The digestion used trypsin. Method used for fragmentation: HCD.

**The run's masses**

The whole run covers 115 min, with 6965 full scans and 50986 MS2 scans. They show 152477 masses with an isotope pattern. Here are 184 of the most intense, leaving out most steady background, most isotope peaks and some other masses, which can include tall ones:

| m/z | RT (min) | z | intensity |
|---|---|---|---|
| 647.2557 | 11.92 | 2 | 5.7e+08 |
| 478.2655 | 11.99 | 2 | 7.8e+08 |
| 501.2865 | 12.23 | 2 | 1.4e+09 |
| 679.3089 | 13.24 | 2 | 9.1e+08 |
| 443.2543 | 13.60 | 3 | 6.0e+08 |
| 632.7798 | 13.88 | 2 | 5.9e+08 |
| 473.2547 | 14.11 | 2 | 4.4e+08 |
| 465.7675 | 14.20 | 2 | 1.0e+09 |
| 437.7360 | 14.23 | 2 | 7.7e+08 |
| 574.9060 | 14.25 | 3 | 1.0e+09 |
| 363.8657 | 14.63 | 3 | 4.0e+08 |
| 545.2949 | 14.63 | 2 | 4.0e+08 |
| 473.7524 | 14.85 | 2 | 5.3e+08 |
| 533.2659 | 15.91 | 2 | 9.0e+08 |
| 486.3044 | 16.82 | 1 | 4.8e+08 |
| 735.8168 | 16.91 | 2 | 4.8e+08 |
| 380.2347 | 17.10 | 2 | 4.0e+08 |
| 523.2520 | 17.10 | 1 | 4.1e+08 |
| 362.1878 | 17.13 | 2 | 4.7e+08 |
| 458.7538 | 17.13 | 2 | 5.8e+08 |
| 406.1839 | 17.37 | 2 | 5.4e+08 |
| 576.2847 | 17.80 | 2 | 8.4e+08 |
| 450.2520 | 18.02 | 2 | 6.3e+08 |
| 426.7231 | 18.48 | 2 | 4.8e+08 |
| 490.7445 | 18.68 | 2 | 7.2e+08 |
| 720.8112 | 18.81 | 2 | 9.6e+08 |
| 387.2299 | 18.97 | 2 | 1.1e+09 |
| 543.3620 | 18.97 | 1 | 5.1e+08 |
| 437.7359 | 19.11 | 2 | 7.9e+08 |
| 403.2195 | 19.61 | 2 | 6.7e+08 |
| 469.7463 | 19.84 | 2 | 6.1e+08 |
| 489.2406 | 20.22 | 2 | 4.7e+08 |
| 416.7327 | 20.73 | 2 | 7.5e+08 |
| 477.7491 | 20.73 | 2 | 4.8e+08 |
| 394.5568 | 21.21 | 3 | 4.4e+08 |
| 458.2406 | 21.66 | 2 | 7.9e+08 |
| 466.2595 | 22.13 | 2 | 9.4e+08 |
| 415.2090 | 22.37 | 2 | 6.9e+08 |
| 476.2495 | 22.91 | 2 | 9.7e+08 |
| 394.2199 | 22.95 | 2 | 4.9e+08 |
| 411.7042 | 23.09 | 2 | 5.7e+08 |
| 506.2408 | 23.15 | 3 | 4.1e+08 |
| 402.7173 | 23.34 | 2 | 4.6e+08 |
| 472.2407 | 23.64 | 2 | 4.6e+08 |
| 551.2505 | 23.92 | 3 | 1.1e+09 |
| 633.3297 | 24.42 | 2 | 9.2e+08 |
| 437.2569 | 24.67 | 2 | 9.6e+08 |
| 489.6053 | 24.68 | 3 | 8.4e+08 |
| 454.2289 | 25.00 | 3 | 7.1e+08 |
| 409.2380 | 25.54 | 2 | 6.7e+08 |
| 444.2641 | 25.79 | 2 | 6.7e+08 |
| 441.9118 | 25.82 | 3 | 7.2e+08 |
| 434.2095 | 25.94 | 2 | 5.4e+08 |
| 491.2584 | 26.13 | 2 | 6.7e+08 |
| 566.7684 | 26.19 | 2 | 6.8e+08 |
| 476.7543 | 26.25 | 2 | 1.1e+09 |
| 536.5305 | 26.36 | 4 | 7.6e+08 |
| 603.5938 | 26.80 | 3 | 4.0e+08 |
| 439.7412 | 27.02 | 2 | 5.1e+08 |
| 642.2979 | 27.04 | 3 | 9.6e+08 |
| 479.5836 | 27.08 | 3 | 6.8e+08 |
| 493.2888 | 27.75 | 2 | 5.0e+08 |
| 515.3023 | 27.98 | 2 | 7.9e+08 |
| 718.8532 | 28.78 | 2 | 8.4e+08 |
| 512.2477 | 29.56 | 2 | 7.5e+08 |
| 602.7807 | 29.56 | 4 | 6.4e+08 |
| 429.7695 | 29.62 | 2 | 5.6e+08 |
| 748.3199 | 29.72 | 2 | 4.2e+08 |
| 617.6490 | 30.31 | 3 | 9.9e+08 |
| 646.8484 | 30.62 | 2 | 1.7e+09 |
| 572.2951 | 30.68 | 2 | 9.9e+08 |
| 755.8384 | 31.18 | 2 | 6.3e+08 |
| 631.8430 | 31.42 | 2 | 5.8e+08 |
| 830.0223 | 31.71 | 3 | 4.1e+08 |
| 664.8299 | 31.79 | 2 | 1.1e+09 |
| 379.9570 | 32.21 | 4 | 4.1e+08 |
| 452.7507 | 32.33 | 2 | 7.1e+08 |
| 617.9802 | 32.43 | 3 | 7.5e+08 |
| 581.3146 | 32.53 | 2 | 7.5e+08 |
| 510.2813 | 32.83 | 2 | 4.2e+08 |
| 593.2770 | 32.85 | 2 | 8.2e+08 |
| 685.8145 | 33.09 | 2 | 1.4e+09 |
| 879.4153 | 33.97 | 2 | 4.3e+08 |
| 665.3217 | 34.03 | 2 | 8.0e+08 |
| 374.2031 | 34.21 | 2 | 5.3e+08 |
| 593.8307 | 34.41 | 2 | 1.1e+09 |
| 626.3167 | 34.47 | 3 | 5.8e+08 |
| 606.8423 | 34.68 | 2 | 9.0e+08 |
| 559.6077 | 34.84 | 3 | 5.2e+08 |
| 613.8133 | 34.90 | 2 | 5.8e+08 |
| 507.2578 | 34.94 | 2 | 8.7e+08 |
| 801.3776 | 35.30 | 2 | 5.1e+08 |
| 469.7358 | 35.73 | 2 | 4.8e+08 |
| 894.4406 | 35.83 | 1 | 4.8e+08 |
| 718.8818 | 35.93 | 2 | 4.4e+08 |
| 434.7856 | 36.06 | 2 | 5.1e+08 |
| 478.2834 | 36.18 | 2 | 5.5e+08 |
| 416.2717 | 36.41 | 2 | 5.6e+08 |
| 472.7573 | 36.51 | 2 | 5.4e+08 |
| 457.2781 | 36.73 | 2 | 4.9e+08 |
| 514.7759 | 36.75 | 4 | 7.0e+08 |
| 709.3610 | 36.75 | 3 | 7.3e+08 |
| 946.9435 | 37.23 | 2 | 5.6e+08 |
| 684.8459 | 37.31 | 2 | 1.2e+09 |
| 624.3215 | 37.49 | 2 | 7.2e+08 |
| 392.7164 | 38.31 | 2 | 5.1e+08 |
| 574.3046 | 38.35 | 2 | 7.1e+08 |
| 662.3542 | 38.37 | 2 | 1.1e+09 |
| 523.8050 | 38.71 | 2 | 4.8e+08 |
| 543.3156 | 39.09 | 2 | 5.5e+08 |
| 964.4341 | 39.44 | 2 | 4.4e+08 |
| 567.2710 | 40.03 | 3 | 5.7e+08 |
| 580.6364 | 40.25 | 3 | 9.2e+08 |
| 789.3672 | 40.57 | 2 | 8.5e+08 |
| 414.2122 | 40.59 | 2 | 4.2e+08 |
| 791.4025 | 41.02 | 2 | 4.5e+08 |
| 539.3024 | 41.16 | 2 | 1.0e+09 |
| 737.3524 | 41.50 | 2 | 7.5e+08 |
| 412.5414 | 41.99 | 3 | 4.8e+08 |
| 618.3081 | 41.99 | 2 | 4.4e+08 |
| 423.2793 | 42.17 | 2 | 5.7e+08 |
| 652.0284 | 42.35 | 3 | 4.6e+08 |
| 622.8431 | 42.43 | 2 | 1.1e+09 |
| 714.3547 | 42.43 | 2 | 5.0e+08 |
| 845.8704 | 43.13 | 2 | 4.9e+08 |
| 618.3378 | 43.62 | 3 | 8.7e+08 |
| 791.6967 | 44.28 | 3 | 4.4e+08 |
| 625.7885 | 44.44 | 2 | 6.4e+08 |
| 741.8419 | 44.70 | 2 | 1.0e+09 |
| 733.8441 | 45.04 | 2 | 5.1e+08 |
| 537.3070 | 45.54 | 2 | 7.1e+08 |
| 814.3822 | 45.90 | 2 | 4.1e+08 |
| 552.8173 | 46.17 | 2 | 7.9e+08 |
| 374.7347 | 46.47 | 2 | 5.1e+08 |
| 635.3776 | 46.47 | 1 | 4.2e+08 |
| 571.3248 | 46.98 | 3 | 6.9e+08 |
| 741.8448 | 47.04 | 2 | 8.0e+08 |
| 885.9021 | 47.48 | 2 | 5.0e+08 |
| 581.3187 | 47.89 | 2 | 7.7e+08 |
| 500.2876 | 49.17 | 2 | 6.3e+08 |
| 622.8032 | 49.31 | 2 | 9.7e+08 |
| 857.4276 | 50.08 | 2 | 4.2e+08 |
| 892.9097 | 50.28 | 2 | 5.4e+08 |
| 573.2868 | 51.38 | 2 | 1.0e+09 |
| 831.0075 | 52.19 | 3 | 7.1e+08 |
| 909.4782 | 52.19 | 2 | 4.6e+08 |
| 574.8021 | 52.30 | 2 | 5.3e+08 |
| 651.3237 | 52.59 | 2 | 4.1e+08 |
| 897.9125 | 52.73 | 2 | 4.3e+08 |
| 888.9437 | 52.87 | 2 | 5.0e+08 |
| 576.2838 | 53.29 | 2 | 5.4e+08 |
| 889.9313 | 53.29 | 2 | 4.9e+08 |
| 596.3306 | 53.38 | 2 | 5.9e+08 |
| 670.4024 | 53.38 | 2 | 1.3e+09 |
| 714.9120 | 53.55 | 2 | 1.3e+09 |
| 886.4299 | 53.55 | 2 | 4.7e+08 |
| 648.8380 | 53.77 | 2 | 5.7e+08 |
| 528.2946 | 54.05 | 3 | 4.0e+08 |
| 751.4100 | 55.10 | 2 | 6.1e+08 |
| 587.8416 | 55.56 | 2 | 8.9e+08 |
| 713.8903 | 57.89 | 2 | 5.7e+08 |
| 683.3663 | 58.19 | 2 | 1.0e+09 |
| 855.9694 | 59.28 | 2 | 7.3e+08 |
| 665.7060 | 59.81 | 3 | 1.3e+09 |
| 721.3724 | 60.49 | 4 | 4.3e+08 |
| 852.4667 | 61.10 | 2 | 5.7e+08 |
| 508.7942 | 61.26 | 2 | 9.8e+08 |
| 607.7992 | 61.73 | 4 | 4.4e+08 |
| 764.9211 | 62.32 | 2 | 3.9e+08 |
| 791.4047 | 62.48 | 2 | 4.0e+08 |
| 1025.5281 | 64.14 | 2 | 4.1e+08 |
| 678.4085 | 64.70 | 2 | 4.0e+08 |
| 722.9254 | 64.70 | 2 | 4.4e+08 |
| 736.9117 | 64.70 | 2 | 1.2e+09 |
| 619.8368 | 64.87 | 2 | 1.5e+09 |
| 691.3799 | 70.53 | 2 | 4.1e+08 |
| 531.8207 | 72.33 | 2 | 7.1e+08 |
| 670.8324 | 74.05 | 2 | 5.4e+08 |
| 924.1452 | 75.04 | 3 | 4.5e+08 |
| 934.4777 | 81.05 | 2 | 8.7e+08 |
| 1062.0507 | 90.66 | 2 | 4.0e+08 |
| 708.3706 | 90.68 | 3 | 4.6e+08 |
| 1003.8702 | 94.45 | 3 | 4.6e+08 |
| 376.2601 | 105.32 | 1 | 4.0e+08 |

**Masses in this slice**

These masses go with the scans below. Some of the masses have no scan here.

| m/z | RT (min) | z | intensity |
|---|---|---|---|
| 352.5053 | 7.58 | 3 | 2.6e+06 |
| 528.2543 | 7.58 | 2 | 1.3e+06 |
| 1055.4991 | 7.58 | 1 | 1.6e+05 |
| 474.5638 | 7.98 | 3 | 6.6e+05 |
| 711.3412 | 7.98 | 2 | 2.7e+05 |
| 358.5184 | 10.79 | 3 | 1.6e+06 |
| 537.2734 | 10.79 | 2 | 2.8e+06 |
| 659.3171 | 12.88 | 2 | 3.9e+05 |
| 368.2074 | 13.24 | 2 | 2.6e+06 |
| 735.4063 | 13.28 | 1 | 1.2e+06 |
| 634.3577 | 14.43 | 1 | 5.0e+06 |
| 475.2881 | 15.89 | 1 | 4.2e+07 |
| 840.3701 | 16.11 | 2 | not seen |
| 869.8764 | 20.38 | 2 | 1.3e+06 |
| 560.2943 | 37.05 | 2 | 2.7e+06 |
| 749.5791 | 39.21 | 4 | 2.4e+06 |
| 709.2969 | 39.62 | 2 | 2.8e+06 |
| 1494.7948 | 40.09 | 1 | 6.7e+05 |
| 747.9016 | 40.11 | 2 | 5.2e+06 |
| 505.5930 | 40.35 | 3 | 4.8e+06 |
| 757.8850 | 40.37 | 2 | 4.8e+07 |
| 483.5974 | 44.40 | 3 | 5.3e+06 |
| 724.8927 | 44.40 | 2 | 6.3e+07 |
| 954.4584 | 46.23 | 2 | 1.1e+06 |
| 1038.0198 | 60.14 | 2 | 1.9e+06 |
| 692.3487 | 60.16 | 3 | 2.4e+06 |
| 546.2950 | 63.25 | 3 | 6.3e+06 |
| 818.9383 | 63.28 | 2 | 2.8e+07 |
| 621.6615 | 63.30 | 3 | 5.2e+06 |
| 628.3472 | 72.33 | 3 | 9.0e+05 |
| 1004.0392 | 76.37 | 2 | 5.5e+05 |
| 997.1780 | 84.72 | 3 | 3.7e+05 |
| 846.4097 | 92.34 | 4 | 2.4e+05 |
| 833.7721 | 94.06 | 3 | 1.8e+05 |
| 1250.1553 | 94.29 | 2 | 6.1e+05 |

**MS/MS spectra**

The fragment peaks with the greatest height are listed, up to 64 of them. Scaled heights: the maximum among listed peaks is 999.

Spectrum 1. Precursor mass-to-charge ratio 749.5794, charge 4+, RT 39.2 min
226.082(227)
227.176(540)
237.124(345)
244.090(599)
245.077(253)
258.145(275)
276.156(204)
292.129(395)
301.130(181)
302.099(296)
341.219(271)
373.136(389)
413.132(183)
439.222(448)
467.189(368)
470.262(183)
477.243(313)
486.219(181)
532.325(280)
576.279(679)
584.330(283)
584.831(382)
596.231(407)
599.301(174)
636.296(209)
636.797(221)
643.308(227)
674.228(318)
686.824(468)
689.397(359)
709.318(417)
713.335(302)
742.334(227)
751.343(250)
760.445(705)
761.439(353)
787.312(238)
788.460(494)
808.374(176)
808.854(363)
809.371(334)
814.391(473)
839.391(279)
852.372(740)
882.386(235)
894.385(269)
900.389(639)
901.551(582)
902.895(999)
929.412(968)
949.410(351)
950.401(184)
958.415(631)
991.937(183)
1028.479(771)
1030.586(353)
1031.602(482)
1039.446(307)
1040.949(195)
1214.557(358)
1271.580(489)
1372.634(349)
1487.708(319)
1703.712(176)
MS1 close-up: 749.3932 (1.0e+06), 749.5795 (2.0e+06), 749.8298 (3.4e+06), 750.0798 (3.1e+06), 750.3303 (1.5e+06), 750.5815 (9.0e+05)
Peak assignments: {"276.156": "y(2)", "439.222": "y(3)", "576.279": "y(4)", "713.335": "y(5)", "814.391": "y(6)", "929.412": "y(7)", "1028.479": "y(8)", "1214.557": "y(9)", "1271.580": "y(10)", "636.296": "y(10)++", "1372.634": "y(11)", "686.824": "y(11)++", "751.343": "y(12)++", "808.854": "y(13)++", "1703.712": "y(14)", "852.372": "y(14)++", "902.895": "y(15)++", "227.176": "b(2)", "341.219": "b(3)", "470.262": "b(4)", "599.301": "b(5)", "900.389": "b(8)", "950.401": "b(24)+++", "258.145": "y(2)-H2O", "742.334": "y(12)-H2O++", "894.385": "y(15)-NH3++", "958.415": "y(16)-NH3++", "1039.446": "y(17)-H2O++", "882.386": "b(8)-H2O", "245.077": "int(ED)", "292.129": "int(YQ)", "301.130": "int(HY)", "302.099": "int(EDG)", "373.136": "int(NEE)", "486.219": "int(INEE)", "636.797": "y(10)++ iso1"}
Top candidate: IINEEDGEYQTSDETGWVDTHHYEK
Estimated probability: 0.99
Looks chimeric with: DDVHEIVLVGGSTR, charge 2, m/z 748.89; its peaks: b(4) 467.189, y(5) 477.243, b(5) 596.231, y(7) 689.397, b(6) 709.318, y(8) 788.460, y(9) 901.551, y(10) 1030.586

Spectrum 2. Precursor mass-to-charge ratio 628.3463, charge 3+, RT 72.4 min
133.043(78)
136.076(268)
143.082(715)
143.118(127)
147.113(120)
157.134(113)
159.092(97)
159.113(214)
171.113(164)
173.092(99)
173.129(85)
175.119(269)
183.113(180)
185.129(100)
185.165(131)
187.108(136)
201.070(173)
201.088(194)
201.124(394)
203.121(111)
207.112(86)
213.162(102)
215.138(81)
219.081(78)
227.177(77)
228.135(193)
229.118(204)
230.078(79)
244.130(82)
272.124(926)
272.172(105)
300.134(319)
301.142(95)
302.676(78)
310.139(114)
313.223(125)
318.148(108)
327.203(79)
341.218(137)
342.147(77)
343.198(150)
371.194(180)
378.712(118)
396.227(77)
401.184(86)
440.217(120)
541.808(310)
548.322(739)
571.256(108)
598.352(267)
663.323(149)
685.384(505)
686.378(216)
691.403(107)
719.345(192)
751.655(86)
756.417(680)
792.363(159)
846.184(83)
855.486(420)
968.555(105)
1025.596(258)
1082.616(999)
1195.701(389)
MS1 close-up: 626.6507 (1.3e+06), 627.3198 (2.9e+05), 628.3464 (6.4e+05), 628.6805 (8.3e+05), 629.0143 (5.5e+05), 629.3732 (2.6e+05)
Peak assignments: {"175.119": "y(1)", "548.322": "y(4)", "685.384": "y(5)", "343.198": "y(5)++", "756.417": "y(6)", "378.712": "y(6)++", "855.486": "y(7)", "968.555": "y(8)", "1025.596": "y(9)", "1082.616": "y(10)", "541.808": "y(10)++", "1195.701": "y(11)", "598.352": "y(11)++", "691.403": "y(13)++", "143.082": "b(2)", "272.124": "b(3)", "371.194": "b(4)", "571.256": "b(6)-H2O", "244.130": "a(3)", "143.118": "int(IG-CO)", "159.113": "int(SV-CO)", "171.113": "int(IG)", "173.092": "int(AE-CO)", "185.165": "int(VI-CO)", "187.108": "int(SV)", "201.070": "int(MS-H2O)", "201.088": "int(AE)", "201.124": "int(EV-CO)", "213.162": "int(VI)", "219.081": "int(MS)", "228.135": "int(IGG)", "229.118": "int(EV)", "318.148": "int(VMS)", "327.203": "int(VIGG)", "341.218": "int(IGGL)", "136.076": "immonium Y"}
Top candidate: AAEVMSVIGGLVAHPLYR
Estimated probability: 0.99

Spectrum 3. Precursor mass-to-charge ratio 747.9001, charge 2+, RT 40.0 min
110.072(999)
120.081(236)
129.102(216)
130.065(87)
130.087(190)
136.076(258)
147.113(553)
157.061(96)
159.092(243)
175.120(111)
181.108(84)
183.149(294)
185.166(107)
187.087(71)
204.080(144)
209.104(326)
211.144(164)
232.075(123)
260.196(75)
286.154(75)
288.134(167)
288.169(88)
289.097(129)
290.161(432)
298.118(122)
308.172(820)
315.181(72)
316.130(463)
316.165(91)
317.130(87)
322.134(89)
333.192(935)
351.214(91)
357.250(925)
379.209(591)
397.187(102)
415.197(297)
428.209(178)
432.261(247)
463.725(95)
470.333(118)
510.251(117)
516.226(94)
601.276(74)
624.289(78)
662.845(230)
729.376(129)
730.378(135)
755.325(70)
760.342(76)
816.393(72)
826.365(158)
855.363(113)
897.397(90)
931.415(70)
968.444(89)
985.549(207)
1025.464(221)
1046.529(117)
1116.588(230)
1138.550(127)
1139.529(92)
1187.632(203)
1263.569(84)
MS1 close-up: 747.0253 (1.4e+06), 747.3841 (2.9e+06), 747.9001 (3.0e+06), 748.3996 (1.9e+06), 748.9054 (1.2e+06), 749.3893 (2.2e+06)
Peak assignments: {"147.113": "y(1)", "260.196": "y(2)", "357.250": "y(3)", "470.333": "y(4)", "985.549": "y(10)", "1116.588": "y(11)", "1187.632": "y(12)", "662.845": "y(13)++", "308.172": "b(3)", "379.209": "b(4)", "510.251": "b(5)", "624.289": "b(7)", "755.325": "b(8)", "826.365": "b(9)", "897.397": "b(10)", "1025.464": "b(11)", "1138.550": "b(12)", "129.102": "y(1)-H2O", "130.087": "y(1)-NH3", "290.161": "b(3)-H2O", "351.214": "a(4)", "181.108": "int(HA-CO)", "183.149": "int(IP-CO)", "209.104": "int(HA)", "211.144": "int(IP)", "317.130": "int(AMGG)", "110.072": "immonium H"}
Top candidate: GIHAMGGMAAQIPIK
Estimated probability: 0.99

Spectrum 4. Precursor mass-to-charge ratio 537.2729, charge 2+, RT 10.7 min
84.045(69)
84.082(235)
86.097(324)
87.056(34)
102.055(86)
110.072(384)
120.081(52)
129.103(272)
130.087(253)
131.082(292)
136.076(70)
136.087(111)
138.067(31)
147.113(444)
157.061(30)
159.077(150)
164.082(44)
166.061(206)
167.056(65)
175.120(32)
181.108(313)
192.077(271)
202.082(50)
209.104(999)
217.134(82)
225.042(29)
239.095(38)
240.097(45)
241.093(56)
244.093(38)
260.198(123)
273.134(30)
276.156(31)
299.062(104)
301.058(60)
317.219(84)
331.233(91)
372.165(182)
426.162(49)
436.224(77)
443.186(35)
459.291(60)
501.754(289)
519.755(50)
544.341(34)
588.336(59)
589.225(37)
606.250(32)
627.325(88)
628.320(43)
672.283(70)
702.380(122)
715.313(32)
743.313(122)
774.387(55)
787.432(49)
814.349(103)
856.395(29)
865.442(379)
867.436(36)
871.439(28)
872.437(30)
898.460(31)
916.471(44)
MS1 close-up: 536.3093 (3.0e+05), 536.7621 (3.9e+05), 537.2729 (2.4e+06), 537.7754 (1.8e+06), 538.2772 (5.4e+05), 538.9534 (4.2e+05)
Peak assignments: {"147.113": "y(1)", "260.198": "y(2)", "331.233": "y(3)", "459.291": "y(5)", "588.336": "y(6)", "702.380": "y(7)", "865.442": "y(8)", "501.754": "y(9)++", "209.104": "b(2)", "372.165": "b(3)", "672.283": "b(6)", "743.313": "b(7)", "814.349": "b(8)", "129.103": "y(1)-H2O", "130.087": "y(1)-NH3", "181.108": "a(2)", "715.313": "a(7)", "244.093": "int(NE)", "84.045": "immonium E-H2O", "84.082": "immonium K-NH3", "86.097": "immonium L/I", "87.056": "immonium N", "102.055": "immonium E", "110.072": "immonium H", "136.076": "immonium Y"}
Top candidate: AHYNEGAALK
Estimated probability: 0.99

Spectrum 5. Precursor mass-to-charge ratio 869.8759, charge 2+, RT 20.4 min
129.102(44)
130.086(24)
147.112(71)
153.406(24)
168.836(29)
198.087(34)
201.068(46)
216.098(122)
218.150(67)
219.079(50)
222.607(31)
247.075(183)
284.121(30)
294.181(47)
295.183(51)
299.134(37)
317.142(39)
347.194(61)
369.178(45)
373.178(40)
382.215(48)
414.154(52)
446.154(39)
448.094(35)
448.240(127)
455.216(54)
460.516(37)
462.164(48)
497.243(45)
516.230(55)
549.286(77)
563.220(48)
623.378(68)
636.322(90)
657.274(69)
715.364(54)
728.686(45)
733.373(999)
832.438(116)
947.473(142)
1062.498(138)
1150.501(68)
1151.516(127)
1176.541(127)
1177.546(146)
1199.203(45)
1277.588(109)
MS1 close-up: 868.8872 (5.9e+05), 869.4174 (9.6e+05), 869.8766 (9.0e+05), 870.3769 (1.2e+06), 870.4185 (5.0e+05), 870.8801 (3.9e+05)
Peak assignments: {"147.112": "y(1)", "218.150": "y(2)", "347.194": "y(3)", "448.240": "y(4)", "549.286": "y(5)", "636.322": "y(6)", "733.373": "y(7)", "832.438": "y(8)", "947.473": "y(9)", "1062.498": "y(10)", "1176.541": "y(11)", "1277.588": "y(12)", "247.075": "b(2)", "462.164": "b(4)", "563.220": "b(5)", "129.102": "y(1)-H2O", "130.086": "y(1)-NH3", "715.364": "y(7)-H2O", "219.079": "a(2)", "198.087": "int(TN-H2O)", "216.098": "int(TN)", "446.154": "int(TNDD)", "516.230": "int(PSTTE)", "1177.546": "y(11) iso1"}
Top candidate: MDTNTNDDVPSTTEAK
Estimated probability: 0.99

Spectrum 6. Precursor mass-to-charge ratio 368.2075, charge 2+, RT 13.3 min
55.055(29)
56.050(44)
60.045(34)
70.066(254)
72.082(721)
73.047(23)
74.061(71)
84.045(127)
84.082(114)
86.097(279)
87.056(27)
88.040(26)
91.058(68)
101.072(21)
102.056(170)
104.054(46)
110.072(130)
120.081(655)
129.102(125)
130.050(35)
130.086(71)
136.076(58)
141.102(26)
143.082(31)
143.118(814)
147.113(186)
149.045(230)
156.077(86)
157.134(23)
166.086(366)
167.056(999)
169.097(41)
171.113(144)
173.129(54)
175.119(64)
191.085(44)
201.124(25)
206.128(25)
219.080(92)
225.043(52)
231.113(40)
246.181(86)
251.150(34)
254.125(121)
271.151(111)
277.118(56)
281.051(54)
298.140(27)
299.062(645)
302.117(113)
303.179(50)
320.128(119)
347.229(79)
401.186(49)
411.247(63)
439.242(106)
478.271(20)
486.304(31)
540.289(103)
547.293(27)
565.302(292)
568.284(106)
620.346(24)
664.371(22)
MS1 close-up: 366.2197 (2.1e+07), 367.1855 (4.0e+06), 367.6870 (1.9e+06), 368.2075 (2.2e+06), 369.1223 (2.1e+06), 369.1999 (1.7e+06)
Peak assignments: {"147.113": "y(1)", "246.181": "y(2)", "347.229": "y(3)", "478.271": "y(4)", "565.302": "y(5)", "664.371": "y(6)", "171.113": "b(2)", "129.102": "y(1)-H2O", "130.086": "y(1)-NH3", "547.293": "y(5)-H2O", "143.118": "a(2)", "302.117": "int(SMT-H2O)", "320.128": "int(SMT)", "60.045": "immonium S", "72.082": "immonium V", "74.061": "immonium T", "84.082": "immonium K-NH3", "104.054": "immonium M"}
Top candidate: AVSMTVK
Estimated probability: 0.99

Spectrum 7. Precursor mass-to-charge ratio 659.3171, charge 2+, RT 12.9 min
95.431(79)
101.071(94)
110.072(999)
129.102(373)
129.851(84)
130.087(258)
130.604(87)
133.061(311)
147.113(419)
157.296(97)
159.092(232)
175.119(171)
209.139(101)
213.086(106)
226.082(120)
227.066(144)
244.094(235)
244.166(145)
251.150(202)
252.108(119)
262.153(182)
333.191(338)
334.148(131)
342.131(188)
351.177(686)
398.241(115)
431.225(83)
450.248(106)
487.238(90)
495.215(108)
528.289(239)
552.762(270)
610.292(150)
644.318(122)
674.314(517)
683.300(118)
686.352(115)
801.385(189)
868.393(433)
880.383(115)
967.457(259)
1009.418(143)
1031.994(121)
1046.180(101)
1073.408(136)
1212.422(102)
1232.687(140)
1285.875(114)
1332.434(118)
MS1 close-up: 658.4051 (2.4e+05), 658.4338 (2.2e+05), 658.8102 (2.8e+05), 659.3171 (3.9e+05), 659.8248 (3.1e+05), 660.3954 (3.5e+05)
Peak assignments: {"147.113": "y(1)", "333.191": "y(2)", "674.314": "y(5)", "868.393": "y(7)", "967.457": "y(8)", "552.762": "y(9)++", "351.177": "b(3)", "450.248": "b(4)", "644.318": "b(6)", "129.102": "y(1)-H2O", "130.087": "y(1)-NH3", "334.148": "b(3)-NH3", "213.086": "int(PD)", "252.108": "int(NH)", "342.131": "int(PDE)", "110.072": "immonium H", "159.092": "immonium W"}
Top candidate: VNHVGHPDEWK
Estimated probability: 0.90

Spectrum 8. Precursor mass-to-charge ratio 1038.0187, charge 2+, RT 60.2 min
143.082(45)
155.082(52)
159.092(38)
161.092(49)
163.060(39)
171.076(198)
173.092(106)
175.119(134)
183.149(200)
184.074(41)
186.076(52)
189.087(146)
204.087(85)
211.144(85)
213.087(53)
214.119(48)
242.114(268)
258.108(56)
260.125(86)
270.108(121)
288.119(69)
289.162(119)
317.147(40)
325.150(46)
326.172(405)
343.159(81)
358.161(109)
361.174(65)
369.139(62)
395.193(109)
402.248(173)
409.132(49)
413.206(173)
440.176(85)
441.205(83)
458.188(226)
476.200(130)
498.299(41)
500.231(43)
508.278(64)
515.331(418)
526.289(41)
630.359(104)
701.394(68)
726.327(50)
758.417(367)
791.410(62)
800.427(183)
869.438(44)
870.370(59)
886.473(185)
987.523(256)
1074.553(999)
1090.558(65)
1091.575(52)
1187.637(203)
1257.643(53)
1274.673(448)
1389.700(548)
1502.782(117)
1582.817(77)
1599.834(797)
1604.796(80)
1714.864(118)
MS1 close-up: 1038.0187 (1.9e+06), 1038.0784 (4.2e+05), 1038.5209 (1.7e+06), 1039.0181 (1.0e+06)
Peak assignments: {"175.119": "y(1)", "289.162": "y(2)", "402.248": "y(3)", "515.331": "y(4)", "630.359": "y(5)", "701.394": "y(6)", "758.417": "y(7)", "886.473": "y(8)", "987.523": "y(9)", "1074.553": "y(10)", "1187.637": "y(11)", "1274.673": "y(12)", "1389.700": "y(13)", "1502.782": "y(14)", "1599.834": "y(15)", "800.427": "y(15)++", "1714.864": "y(16)", "189.087": "b(2)", "260.125": "b(3)", "361.174": "b(4)", "476.200": "b(5)", "1257.643": "y(12)-NH3", "1582.817": "y(15)-NH3", "791.410": "y(15)-H2O++", "171.076": "b(2)-H2O", "242.114": "b(3)-H2O", "343.159": "b(4)-H2O", "458.188": "b(5)-H2O", "161.092": "a(2)", "155.082": "int(TA-H2O)", "173.092": "int(TA)", "183.149": "int(PI-CO)", "211.144": "int(PI)", "213.087": "int(DP)", "270.108": "int(ATD-H2O)", "288.119": "int(ATD)", "317.147": "int(STQ)", "326.172": "int(DPI)", "413.206": "int(PIDS)", "526.289": "int(PIDSI)"}
Top candidate: STATDPIDSISTQGADILNR
Estimated probability: 0.99

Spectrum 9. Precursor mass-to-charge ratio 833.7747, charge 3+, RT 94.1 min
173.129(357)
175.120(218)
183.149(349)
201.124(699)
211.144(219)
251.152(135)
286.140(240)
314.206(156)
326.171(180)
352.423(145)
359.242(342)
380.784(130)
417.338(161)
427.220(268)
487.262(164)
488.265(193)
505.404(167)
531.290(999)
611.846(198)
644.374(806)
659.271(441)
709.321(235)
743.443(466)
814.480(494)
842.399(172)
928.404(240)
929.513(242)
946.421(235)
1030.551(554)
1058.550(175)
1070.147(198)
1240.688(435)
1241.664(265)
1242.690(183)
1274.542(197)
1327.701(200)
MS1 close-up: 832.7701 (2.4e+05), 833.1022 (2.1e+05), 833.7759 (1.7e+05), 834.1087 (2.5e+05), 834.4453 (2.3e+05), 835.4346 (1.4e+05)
Peak assignments: {"175.120": "y(1)", "359.242": "y(3)", "531.290": "y(5)", "644.374": "y(6)", "743.443": "y(7)", "814.480": "y(8)", "929.513": "y(9)", "1030.551": "y(10)", "1240.688": "y(12)", "201.124": "b(2)", "314.206": "b(3)", "611.846": "y(12)-H2O++", "173.129": "a(2)", "183.149": "int(IP-CO)", "211.144": "int(IP)", "286.140": "int(DAV)", "326.171": "int(PID)", "427.220": "int(PLTD)", "659.271": "int(PIDSMD)"}
Top candidate: SLIPIDSMDSLSPLTDAVIGDIAR
Estimated probability: 0.99

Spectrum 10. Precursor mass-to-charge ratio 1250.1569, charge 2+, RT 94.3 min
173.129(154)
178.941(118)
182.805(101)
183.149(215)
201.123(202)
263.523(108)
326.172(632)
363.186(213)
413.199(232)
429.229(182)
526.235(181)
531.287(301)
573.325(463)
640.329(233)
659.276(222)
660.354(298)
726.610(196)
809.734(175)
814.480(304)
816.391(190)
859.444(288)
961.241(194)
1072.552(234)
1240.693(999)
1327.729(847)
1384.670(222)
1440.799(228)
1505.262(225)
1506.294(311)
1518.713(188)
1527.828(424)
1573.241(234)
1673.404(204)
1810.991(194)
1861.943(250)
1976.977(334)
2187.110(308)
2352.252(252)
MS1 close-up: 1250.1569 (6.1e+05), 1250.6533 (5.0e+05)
The same neutral mass as scan 9, in a different charge state and at about the same time. Shared peaks include that scan's b(2), y(5), y(8) and y(12).
Peak assignments: {"531.287": "y(5)", "814.480": "y(8)", "1240.693": "y(12)", "1327.729": "y(13)", "1440.799": "y(14)", "1527.828": "y(15)", "201.123": "b(2)", "173.129": "a(2)", "326.172": "int(PID)"}
Top candidate: SLIPIDSMDSLSPLTDAVIGDIAR
Estimated probability: 0.90

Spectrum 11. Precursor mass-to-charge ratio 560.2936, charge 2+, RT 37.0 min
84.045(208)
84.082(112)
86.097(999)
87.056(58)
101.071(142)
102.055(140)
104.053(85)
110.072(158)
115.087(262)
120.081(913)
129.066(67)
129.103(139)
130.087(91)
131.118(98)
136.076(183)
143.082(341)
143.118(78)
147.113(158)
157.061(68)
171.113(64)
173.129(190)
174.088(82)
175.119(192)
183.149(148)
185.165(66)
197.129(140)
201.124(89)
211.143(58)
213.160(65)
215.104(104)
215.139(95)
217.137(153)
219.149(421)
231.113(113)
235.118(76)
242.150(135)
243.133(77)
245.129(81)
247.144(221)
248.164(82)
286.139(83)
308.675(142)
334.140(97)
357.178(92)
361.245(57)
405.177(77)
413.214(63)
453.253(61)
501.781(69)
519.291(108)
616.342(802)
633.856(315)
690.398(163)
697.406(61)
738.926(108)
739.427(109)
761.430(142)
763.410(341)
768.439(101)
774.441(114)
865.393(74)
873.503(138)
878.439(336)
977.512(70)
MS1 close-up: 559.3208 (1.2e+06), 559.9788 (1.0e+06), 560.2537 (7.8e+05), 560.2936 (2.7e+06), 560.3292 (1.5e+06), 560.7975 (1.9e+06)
Peak assignments: {"175.119": "y(1)", "519.291": "y(5)", "616.342": "y(6)", "308.675": "y(6)++", "763.410": "y(7)", "878.439": "y(8)", "977.512": "y(9)", "143.082": "b(2)", "242.150": "b(3)", "357.178": "b(4)", "115.087": "a(2)", "143.118": "int(AV-CO)", "171.113": "int(AV)", "173.129": "int(SL-CO)", "201.124": "int(SL)", "215.104": "int(VD)", "245.129": "int(FP)", "286.139": "int(AVD)", "86.097": "immonium L/I", "120.081": "immonium F"}
Top candidate: AAVDFPSGSLR
Estimated probability: 0.99

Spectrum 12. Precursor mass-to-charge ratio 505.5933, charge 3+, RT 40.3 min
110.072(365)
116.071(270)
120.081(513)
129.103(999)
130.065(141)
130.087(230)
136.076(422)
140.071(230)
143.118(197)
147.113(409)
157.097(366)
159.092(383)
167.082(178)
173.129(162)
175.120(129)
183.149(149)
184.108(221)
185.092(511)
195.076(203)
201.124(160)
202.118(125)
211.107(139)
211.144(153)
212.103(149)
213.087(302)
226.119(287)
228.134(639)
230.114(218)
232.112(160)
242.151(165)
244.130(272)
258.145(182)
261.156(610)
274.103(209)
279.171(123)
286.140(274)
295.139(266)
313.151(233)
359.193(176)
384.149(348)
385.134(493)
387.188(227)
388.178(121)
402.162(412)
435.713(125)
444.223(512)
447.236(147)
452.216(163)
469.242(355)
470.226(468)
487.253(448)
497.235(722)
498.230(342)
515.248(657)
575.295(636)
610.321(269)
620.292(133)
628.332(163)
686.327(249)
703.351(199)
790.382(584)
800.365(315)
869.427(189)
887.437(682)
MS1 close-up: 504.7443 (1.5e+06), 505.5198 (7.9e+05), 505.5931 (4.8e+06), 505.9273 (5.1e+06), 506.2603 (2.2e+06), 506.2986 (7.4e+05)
Peak assignments: {"147.113": "y(1)", "261.156": "y(2)", "447.236": "y(3)", "575.295": "y(5)", "703.351": "y(6)", "790.382": "y(7)", "887.437": "y(8)", "444.223": "y(8)++", "230.114": "b(2)", "402.162": "b(4)", "515.248": "b(5)", "628.332": "b(6)", "129.103": "y(1)-H2O", "130.087": "y(1)-NH3", "244.130": "y(2)-NH3", "686.327": "y(6)-NH3", "387.188": "y(7)-NH3++", "869.427": "y(8)-H2O", "435.713": "y(8)-NH3++", "212.103": "b(2)-H2O", "213.087": "b(2)-NH3", "384.149": "b(4)-H2O", "385.134": "b(4)-NH3", "497.235": "b(5)-H2O", "610.321": "b(6)-H2O", "202.118": "a(2)", "487.253": "a(5)", "157.097": "int(PS-CO)", "167.082": "int(PS-H2O)", "183.149": "int(IP-CO)", "185.092": "int(PS)", "211.144": "int(IP)", "274.103": "int(TDG)", "286.140": "int(DGI)", "295.139": "int(PSQ-H2O)", "313.151": "int(PSQ)", "159.092": "immonium W"}
Top candidate: QTDGIIPSQAGWNK
Estimated probability: 0.99

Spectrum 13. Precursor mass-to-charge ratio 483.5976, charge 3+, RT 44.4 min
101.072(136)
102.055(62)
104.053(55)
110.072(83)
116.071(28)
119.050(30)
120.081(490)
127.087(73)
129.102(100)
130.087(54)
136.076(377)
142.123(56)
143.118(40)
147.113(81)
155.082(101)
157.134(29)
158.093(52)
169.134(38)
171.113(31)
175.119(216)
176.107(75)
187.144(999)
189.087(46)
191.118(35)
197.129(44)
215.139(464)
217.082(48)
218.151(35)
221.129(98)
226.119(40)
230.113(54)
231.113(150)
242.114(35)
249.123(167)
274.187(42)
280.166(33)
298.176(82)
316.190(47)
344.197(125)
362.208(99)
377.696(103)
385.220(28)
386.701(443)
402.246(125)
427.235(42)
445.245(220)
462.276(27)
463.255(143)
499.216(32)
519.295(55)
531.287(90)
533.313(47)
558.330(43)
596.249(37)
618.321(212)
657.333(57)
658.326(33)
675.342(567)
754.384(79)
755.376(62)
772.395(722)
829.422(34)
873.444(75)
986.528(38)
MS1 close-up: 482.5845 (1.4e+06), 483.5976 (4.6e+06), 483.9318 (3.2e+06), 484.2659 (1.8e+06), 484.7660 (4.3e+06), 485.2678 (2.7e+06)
Peak assignments: {"175.119": "y(1)", "274.187": "y(2)", "402.246": "y(3)", "531.287": "y(4)", "618.321": "y(5)", "675.342": "y(6)", "772.395": "y(7)", "386.701": "y(7)++", "873.444": "y(8)", "986.528": "y(9)", "215.139": "b(2)", "362.208": "b(3)", "463.255": "b(4)", "158.093": "y(1)-NH3", "385.220": "y(3)-NH3", "657.333": "y(6)-H2O", "754.384": "y(7)-H2O", "755.376": "y(7)-NH3", "377.696": "y(7)-H2O++", "197.129": "b(2)-H2O", "344.197": "b(3)-H2O", "445.245": "b(4)-H2O", "558.330": "b(5)-H2O", "187.144": "a(2)", "127.087": "int(PG-CO)", "155.082": "int(PG)", "189.087": "int(SE-CO)", "217.082": "int(SE)", "221.129": "int(FT-CO)", "231.113": "int(FT-H2O)", "242.114": "int(PGS)", "249.123": "int(FT)", "499.216": "int(PGSEQ)", "101.072": "immonium Q", "102.055": "immonium E", "120.081": "immonium F"}
Top candidate: TIFTITPGSEQVR
Estimated probability: 0.99

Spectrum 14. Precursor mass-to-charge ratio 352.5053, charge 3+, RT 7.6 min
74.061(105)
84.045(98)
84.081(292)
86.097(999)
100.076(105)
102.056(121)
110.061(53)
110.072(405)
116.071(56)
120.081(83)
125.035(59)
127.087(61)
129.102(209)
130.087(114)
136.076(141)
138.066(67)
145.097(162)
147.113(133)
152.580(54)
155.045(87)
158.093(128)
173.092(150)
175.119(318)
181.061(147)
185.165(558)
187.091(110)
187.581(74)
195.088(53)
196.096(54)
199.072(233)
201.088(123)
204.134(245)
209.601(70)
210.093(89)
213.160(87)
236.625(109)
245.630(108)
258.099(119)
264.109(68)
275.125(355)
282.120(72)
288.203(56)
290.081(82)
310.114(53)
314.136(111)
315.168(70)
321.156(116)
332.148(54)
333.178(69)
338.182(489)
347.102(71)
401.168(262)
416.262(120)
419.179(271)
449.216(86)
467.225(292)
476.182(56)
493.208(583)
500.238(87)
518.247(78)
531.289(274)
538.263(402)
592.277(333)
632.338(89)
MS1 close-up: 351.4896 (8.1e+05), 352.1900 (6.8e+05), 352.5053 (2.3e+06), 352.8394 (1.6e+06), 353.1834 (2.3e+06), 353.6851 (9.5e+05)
Peak assignments: {"175.119": "y(1)", "338.182": "y(2)", "467.225": "y(3)", "538.263": "y(4)", "275.125": "b(2)", "138.066": "b(2)++", "332.148": "b(3)", "419.179": "b(4)", "210.093": "b(4)++", "518.247": "b(5)", "158.093": "y(1)-NH3", "321.156": "y(2)-NH3", "449.216": "y(3)-H2O", "314.136": "b(3)-H2O", "401.168": "b(4)-H2O", "201.088": "b(4)-H2O++", "500.238": "b(5)-H2O", "264.109": "int(HGS-H2O)", "282.120": "int(HGS)", "315.168": "int(GSVA)", "84.045": "immonium E-H2O", "102.056": "immonium E", "110.072": "immonium H", "136.076": "immonium Y"}
Top candidate: HHGSVAEYR
Estimated probability: 0.99

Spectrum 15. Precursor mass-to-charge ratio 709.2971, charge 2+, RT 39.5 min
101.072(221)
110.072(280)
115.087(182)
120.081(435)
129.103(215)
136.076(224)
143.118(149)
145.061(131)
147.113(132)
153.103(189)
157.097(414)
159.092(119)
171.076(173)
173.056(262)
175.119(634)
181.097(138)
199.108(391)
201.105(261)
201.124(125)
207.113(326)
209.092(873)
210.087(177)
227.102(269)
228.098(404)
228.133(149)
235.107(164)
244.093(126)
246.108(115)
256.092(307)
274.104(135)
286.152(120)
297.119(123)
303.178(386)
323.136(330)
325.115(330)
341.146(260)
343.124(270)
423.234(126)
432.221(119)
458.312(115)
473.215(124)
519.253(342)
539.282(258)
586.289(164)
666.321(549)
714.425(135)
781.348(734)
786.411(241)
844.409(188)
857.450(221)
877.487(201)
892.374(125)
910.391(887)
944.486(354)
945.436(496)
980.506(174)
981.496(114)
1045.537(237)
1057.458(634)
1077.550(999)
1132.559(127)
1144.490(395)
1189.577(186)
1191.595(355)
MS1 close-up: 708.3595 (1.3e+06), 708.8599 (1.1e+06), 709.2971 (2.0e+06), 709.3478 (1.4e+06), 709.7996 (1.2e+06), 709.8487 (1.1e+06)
Peak assignments: {"175.119": "y(1)", "303.178": "y(2)", "432.221": "y(3)", "519.253": "y(4)", "666.321": "y(5)", "781.348": "y(6)", "910.391": "y(7)", "1057.458": "y(8)", "1144.490": "y(9)", "173.056": "b(2)", "274.104": "b(3)", "286.152": "y(2)-NH3", "892.374": "y(7)-H2O", "256.092": "b(3)-H2O", "343.124": "b(4)-H2O", "145.061": "a(2)", "246.108": "a(3)", "101.072": "immonium Q", "120.081": "immonium F"}
Top candidate: DGTSFEDFSEQR
Estimated probability: 0.99

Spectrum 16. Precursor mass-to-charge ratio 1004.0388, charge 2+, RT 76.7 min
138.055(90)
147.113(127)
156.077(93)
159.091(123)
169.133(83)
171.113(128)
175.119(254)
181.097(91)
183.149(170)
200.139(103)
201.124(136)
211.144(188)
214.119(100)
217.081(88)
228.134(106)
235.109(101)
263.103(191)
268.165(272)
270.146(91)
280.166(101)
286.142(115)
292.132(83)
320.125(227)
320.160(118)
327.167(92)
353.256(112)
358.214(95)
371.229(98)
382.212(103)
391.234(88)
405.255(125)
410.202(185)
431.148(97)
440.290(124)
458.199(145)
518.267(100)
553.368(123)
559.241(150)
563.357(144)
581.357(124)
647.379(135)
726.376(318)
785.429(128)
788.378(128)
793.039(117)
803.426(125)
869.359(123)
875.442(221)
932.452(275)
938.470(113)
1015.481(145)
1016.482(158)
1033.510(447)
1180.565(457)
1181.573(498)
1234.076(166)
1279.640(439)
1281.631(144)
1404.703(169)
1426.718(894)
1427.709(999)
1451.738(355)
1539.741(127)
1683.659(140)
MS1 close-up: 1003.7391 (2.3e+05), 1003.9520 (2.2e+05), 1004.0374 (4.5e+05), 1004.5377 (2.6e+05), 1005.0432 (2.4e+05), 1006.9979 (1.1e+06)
Peak assignments: {"175.119": "y(1)", "518.267": "y(5)", "875.442": "y(9)", "932.452": "y(10)", "1033.510": "y(11)", "1180.565": "y(12)", "1279.640": "y(13)", "1426.718": "y(14)", "201.124": "b(2)", "581.357": "b(6)", "1015.481": "y(11)-H2O", "1016.482": "y(11)-NH3", "563.357": "b(6)-H2O", "553.368": "a(6)", "268.165": "int(LGP)", "1181.573": "y(12) iso1"}
Top candidate: SLGPLIFVFTGSGNVSQGAR
Estimated probability: 0.90

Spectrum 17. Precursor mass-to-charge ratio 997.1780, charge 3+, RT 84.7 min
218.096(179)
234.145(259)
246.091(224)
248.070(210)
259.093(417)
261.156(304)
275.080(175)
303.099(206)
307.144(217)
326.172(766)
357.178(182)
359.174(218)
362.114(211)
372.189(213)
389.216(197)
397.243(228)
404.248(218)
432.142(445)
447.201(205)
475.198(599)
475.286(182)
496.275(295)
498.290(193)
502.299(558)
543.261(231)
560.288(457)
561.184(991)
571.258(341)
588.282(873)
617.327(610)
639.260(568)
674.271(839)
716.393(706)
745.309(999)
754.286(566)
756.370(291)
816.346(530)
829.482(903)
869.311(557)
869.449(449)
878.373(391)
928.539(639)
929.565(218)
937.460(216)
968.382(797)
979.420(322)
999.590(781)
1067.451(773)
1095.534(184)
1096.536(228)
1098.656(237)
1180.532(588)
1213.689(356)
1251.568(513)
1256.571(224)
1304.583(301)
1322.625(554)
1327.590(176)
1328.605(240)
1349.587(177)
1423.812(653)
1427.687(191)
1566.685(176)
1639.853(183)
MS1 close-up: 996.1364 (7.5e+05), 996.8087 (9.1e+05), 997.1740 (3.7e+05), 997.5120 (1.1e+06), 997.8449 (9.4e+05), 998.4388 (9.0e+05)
Peak assignments: {"261.156": "y(2)", "389.216": "y(3)", "502.299": "y(4)", "617.327": "y(5)", "716.393": "y(6)", "829.482": "y(7)", "928.539": "y(8)", "999.590": "y(9)", "1098.656": "y(10)", "1213.689": "y(11)", "1423.812": "y(13)", "475.198": "b(4)", "588.282": "b(5)", "756.370": "b(7)", "869.449": "b(8)", "1566.685": "b(14)", "372.189": "y(3)-NH3", "571.258": "b(5)-NH3", "447.201": "a(4)", "560.288": "a(5)", "326.172": "int(PLD)", "357.178": "int(DLQ)", "362.114": "int(SC(cam)N)", "496.275": "int(PLDVA)"}
Top candidate: LSC(cam)NLPALGTC(cam)YDTPLDVAVLVDLQNK
Estimated probability: 0.99

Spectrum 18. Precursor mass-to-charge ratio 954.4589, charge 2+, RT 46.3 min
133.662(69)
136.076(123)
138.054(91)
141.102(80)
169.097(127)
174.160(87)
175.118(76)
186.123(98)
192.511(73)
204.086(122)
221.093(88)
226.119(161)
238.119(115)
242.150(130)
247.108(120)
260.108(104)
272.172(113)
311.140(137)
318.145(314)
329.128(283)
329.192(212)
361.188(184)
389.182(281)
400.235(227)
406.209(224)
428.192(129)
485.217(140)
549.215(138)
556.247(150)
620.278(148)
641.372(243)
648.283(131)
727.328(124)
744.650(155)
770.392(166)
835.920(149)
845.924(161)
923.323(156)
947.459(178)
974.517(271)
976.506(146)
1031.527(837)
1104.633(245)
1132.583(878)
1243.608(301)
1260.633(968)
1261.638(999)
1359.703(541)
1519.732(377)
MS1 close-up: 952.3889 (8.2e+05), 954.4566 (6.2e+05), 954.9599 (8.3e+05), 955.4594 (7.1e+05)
Peak assignments: {"175.118": "y(1)", "272.172": "y(2)", "329.192": "y(3)", "400.235": "y(4)", "641.372": "y(6)", "974.517": "y(9)", "1031.527": "y(10)", "1132.583": "y(11)", "1260.633": "y(12)", "1359.703": "y(13)", "1519.732": "y(14)", "221.093": "b(2)", "318.145": "b(3)", "389.182": "b(4)", "549.215": "b(5)", "648.283": "b(6)", "1243.608": "y(12)-NH3", "361.188": "a(4)", "141.102": "int(PA-CO)", "169.097": "int(PA)", "226.119": "int(GPA)", "242.150": "int(QI)", "260.108": "int(C(cam)V)", "329.128": "int(PAC(cam))", "136.076": "immonium Y", "1261.638": "y(12) iso1"}
Top candidate: YGPAC(cam)VQTGGFEQIAGPR
Estimated probability: 0.99

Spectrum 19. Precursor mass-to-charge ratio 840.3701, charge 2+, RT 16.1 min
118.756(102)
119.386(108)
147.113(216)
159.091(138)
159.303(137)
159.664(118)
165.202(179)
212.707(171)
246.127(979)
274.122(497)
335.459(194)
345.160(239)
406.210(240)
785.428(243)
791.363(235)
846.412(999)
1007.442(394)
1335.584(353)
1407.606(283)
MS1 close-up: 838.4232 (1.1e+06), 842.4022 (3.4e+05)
Peak assignments: {"147.113": "y(1)", "406.210": "y(3)", "846.412": "y(8)", "1335.584": "y(12)", "274.122": "b(2)", "345.160": "b(3)", "246.127": "a(2)"}
Top candidate: C(cam)LASNQC(cam)PSGAQC(cam)VK
Estimated probability: 0.90

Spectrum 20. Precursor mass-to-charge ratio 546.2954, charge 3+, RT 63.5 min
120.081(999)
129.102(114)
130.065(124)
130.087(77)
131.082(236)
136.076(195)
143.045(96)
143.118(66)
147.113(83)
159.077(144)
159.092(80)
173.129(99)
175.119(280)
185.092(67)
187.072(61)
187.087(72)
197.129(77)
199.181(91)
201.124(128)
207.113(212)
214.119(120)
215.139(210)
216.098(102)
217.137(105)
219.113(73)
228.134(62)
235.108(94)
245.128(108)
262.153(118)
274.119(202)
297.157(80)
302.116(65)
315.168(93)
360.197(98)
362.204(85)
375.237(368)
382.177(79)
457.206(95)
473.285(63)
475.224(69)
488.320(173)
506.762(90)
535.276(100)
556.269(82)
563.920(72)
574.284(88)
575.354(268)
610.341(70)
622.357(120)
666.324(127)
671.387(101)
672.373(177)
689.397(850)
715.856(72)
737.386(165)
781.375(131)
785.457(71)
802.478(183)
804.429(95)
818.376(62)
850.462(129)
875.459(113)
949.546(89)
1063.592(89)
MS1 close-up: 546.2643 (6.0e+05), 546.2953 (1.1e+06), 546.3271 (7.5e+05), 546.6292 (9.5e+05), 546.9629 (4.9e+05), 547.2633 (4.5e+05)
Peak assignments: {"175.119": "y(1)", "262.153": "y(2)", "375.237": "y(3)", "488.320": "y(4)", "575.354": "y(5)", "689.397": "y(6)", "802.478": "y(7)", "949.546": "y(8)", "1063.592": "y(9)", "159.077": "b(2)", "574.284": "b(6)", "245.128": "y(2)-NH3", "671.387": "y(6)-H2O", "672.373": "y(6)-NH3", "785.457": "y(7)-NH3", "457.206": "b(5)-H2O", "556.269": "b(6)-H2O", "818.376": "b(8)-NH3", "131.082": "a(2)", "173.129": "int(SI-CO)", "201.124": "int(SI)", "214.119": "int(NV)", "216.098": "int(TN)", "228.134": "int(LN)", "297.157": "int(TNV-H2O)", "315.168": "int(TNV)", "120.081": "immonium F"}
Top candidate: SATTNVNFLNSIISR
Estimated probability: 0.99

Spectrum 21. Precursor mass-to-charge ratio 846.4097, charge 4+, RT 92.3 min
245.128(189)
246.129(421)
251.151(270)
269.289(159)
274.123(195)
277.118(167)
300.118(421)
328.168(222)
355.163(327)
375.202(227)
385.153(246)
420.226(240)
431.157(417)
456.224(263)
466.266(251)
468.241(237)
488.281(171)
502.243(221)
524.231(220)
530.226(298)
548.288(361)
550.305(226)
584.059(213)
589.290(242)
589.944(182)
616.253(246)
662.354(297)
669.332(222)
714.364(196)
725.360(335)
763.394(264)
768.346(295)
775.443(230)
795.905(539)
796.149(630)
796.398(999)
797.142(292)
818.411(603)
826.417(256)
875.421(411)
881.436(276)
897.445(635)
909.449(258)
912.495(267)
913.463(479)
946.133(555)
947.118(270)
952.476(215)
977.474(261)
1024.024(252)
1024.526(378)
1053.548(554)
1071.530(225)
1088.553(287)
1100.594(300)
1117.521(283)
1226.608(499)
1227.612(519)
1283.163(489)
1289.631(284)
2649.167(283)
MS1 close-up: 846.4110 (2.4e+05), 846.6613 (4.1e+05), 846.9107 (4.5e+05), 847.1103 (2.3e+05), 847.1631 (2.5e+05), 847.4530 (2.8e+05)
Peak assignments: {"420.226": "y(3)", "662.354": "y(5)", "775.443": "y(6)", "912.495": "y(7)", "1024.024": "y(19)++", "1088.553": "y(20)++", "1226.608": "y(22)++", "300.118": "b(3)", "431.157": "b(4)", "530.226": "b(5)", "1024.526": "y(19)++ iso1"}
Top candidate: SDPMVQC(cam)IFEESGEHIIAGAGELHLEIC(cam)LK
Estimated probability: 0.90

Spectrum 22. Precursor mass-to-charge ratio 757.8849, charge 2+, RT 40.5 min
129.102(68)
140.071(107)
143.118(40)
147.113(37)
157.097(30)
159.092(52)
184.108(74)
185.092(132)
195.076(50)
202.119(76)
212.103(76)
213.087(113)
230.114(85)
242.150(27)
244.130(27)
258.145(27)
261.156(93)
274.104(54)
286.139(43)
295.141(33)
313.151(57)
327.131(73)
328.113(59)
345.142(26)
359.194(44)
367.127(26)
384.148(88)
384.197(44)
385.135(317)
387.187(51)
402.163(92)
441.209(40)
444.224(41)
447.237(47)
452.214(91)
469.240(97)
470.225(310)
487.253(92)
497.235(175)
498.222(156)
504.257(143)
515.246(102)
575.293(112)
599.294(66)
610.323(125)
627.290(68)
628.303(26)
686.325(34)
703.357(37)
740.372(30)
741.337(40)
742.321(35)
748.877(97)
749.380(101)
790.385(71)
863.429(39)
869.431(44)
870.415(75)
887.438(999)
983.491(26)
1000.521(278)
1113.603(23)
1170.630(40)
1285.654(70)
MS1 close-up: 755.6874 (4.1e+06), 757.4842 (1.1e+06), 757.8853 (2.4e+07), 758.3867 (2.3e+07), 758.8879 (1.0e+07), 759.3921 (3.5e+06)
The same neutral mass as scan 12, in a different charge state and at about the same time. Shared peaks include that scan's y(1), y(2), y(3), y(5), y(6), y(7), y(8) and y(8)++.
Peak assignments: {"147.113": "y(1)", "261.156": "y(2)", "447.237": "y(3)", "504.257": "y(4)", "575.293": "y(5)", "703.357": "y(6)", "790.385": "y(7)", "887.438": "y(8)", "444.224": "y(8)++", "1000.521": "y(9)", "1113.603": "y(10)", "1170.630": "y(11)", "1285.654": "y(12)", "230.114": "b(2)", "345.142": "b(3)", "402.163": "b(4)", "515.246": "b(5)", "129.102": "y(1)-H2O", "244.130": "y(2)-NH3", "686.325": "y(6)-NH3", "387.187": "y(7)-NH3++", "869.431": "y(8)-H2O", "870.415": "y(8)-NH3", "983.491": "y(9)-NH3", "212.103": "b(2)-H2O", "213.087": "b(2)-NH3", "327.131": "b(3)-H2O", "328.113": "b(3)-NH3", "384.148": "b(4)-H2O", "385.135": "b(4)-NH3", "497.235": "b(5)-H2O", "498.222": "b(5)-NH3", "610.323": "b(6)-H2O", "202.119": "a(2)", "487.253": "a(5)", "748.877": "precursor-H2O++", "157.097": "int(PS-CO)", "185.092": "int(PS)", "274.104": "int(TDG)", "286.139": "int(DGI)", "295.141": "int(PSQ-H2O)", "313.151": "int(PSQ)", "441.209": "int(PSQAG)", "627.290": "int(PSQAGW)", "159.092": "immonium W", "749.380": "precursor-H2O++ iso1"}
Top candidate: QTDGIIPSQAGWNK
Estimated probability: 0.99

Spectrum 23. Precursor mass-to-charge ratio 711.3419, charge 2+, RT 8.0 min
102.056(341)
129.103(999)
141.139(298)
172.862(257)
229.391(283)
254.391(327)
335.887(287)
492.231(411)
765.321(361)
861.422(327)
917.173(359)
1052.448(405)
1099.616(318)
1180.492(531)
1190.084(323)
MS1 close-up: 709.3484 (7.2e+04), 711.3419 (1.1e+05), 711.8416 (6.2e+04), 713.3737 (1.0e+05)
Peak assignments: {"492.231": "y(4)", "765.321": "y(7)", "1180.492": "y(11)", "129.103": "y(1)-H2O", "102.056": "immonium E"}
Top candidate: KLESAQSADSEEK
Estimated probability: 0.90

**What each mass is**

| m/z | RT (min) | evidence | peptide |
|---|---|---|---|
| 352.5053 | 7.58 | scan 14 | HHGSVAEYR |
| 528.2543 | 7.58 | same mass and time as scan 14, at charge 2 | HHGSVAEYR |
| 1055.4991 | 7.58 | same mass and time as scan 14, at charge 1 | HHGSVAEYR |
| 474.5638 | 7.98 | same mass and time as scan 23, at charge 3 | KLESAQSADSEEK |
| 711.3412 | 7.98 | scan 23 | KLESAQSADSEEK |
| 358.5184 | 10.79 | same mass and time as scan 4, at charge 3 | AHYNEGAALK |
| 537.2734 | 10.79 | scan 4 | AHYNEGAALK |
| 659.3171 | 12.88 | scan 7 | VNHVGHPDEWK |
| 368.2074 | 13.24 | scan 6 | AVSMTVK |
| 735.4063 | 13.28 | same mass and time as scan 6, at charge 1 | AVSMTVK |
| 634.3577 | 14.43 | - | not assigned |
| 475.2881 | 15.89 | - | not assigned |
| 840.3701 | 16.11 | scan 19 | C(cam)LASNQC(cam)PSGAQC(cam)VK |
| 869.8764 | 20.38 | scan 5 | MDTNTNDDVPSTTEAK |
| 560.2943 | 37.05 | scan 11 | AAVDFPSGSLR |
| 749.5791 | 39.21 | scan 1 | IINEEDGEYQTSDETGWVDTHHYEK |
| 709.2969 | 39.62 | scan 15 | DGTSFEDFSEQR |
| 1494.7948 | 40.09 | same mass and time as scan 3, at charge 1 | GIHAMGGMAAQIPIK |
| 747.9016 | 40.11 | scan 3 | GIHAMGGMAAQIPIK |
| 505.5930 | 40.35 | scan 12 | QTDGIIPSQAGWNK |
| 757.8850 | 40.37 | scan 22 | QTDGIIPSQAGWNK |
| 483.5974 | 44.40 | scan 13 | TIFTITPGSEQVR |
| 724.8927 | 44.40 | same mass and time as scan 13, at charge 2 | TIFTITPGSEQVR |
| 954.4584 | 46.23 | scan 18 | YGPAC(cam)VQTGGFEQIAGPR |
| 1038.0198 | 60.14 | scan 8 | STATDPIDSISTQGADILNR |
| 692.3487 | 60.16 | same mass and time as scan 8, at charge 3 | STATDPIDSISTQGADILNR |
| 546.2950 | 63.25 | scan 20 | SATTNVNFLNSIISR |
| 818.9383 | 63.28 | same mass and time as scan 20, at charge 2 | SATTNVNFLNSIISR |
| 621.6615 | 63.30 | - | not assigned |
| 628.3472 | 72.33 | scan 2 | AAEVMSVIGGLVAHPLYR |
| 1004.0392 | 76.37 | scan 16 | SLGPLIFVFTGSGNVSQGAR |
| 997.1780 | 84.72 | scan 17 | LSC(cam)NLPALGTC(cam)YDTPLDVAVLVDLQNK |
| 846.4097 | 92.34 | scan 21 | SDPMVQC(cam)IFEESGEHIIAGAGELHLEIC(cam)LK |
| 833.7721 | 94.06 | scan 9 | SLIPIDSMDSLSPLTDAVIGDIAR |
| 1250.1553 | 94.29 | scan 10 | SLIPIDSMDSLSPLTDAVIGDIAR |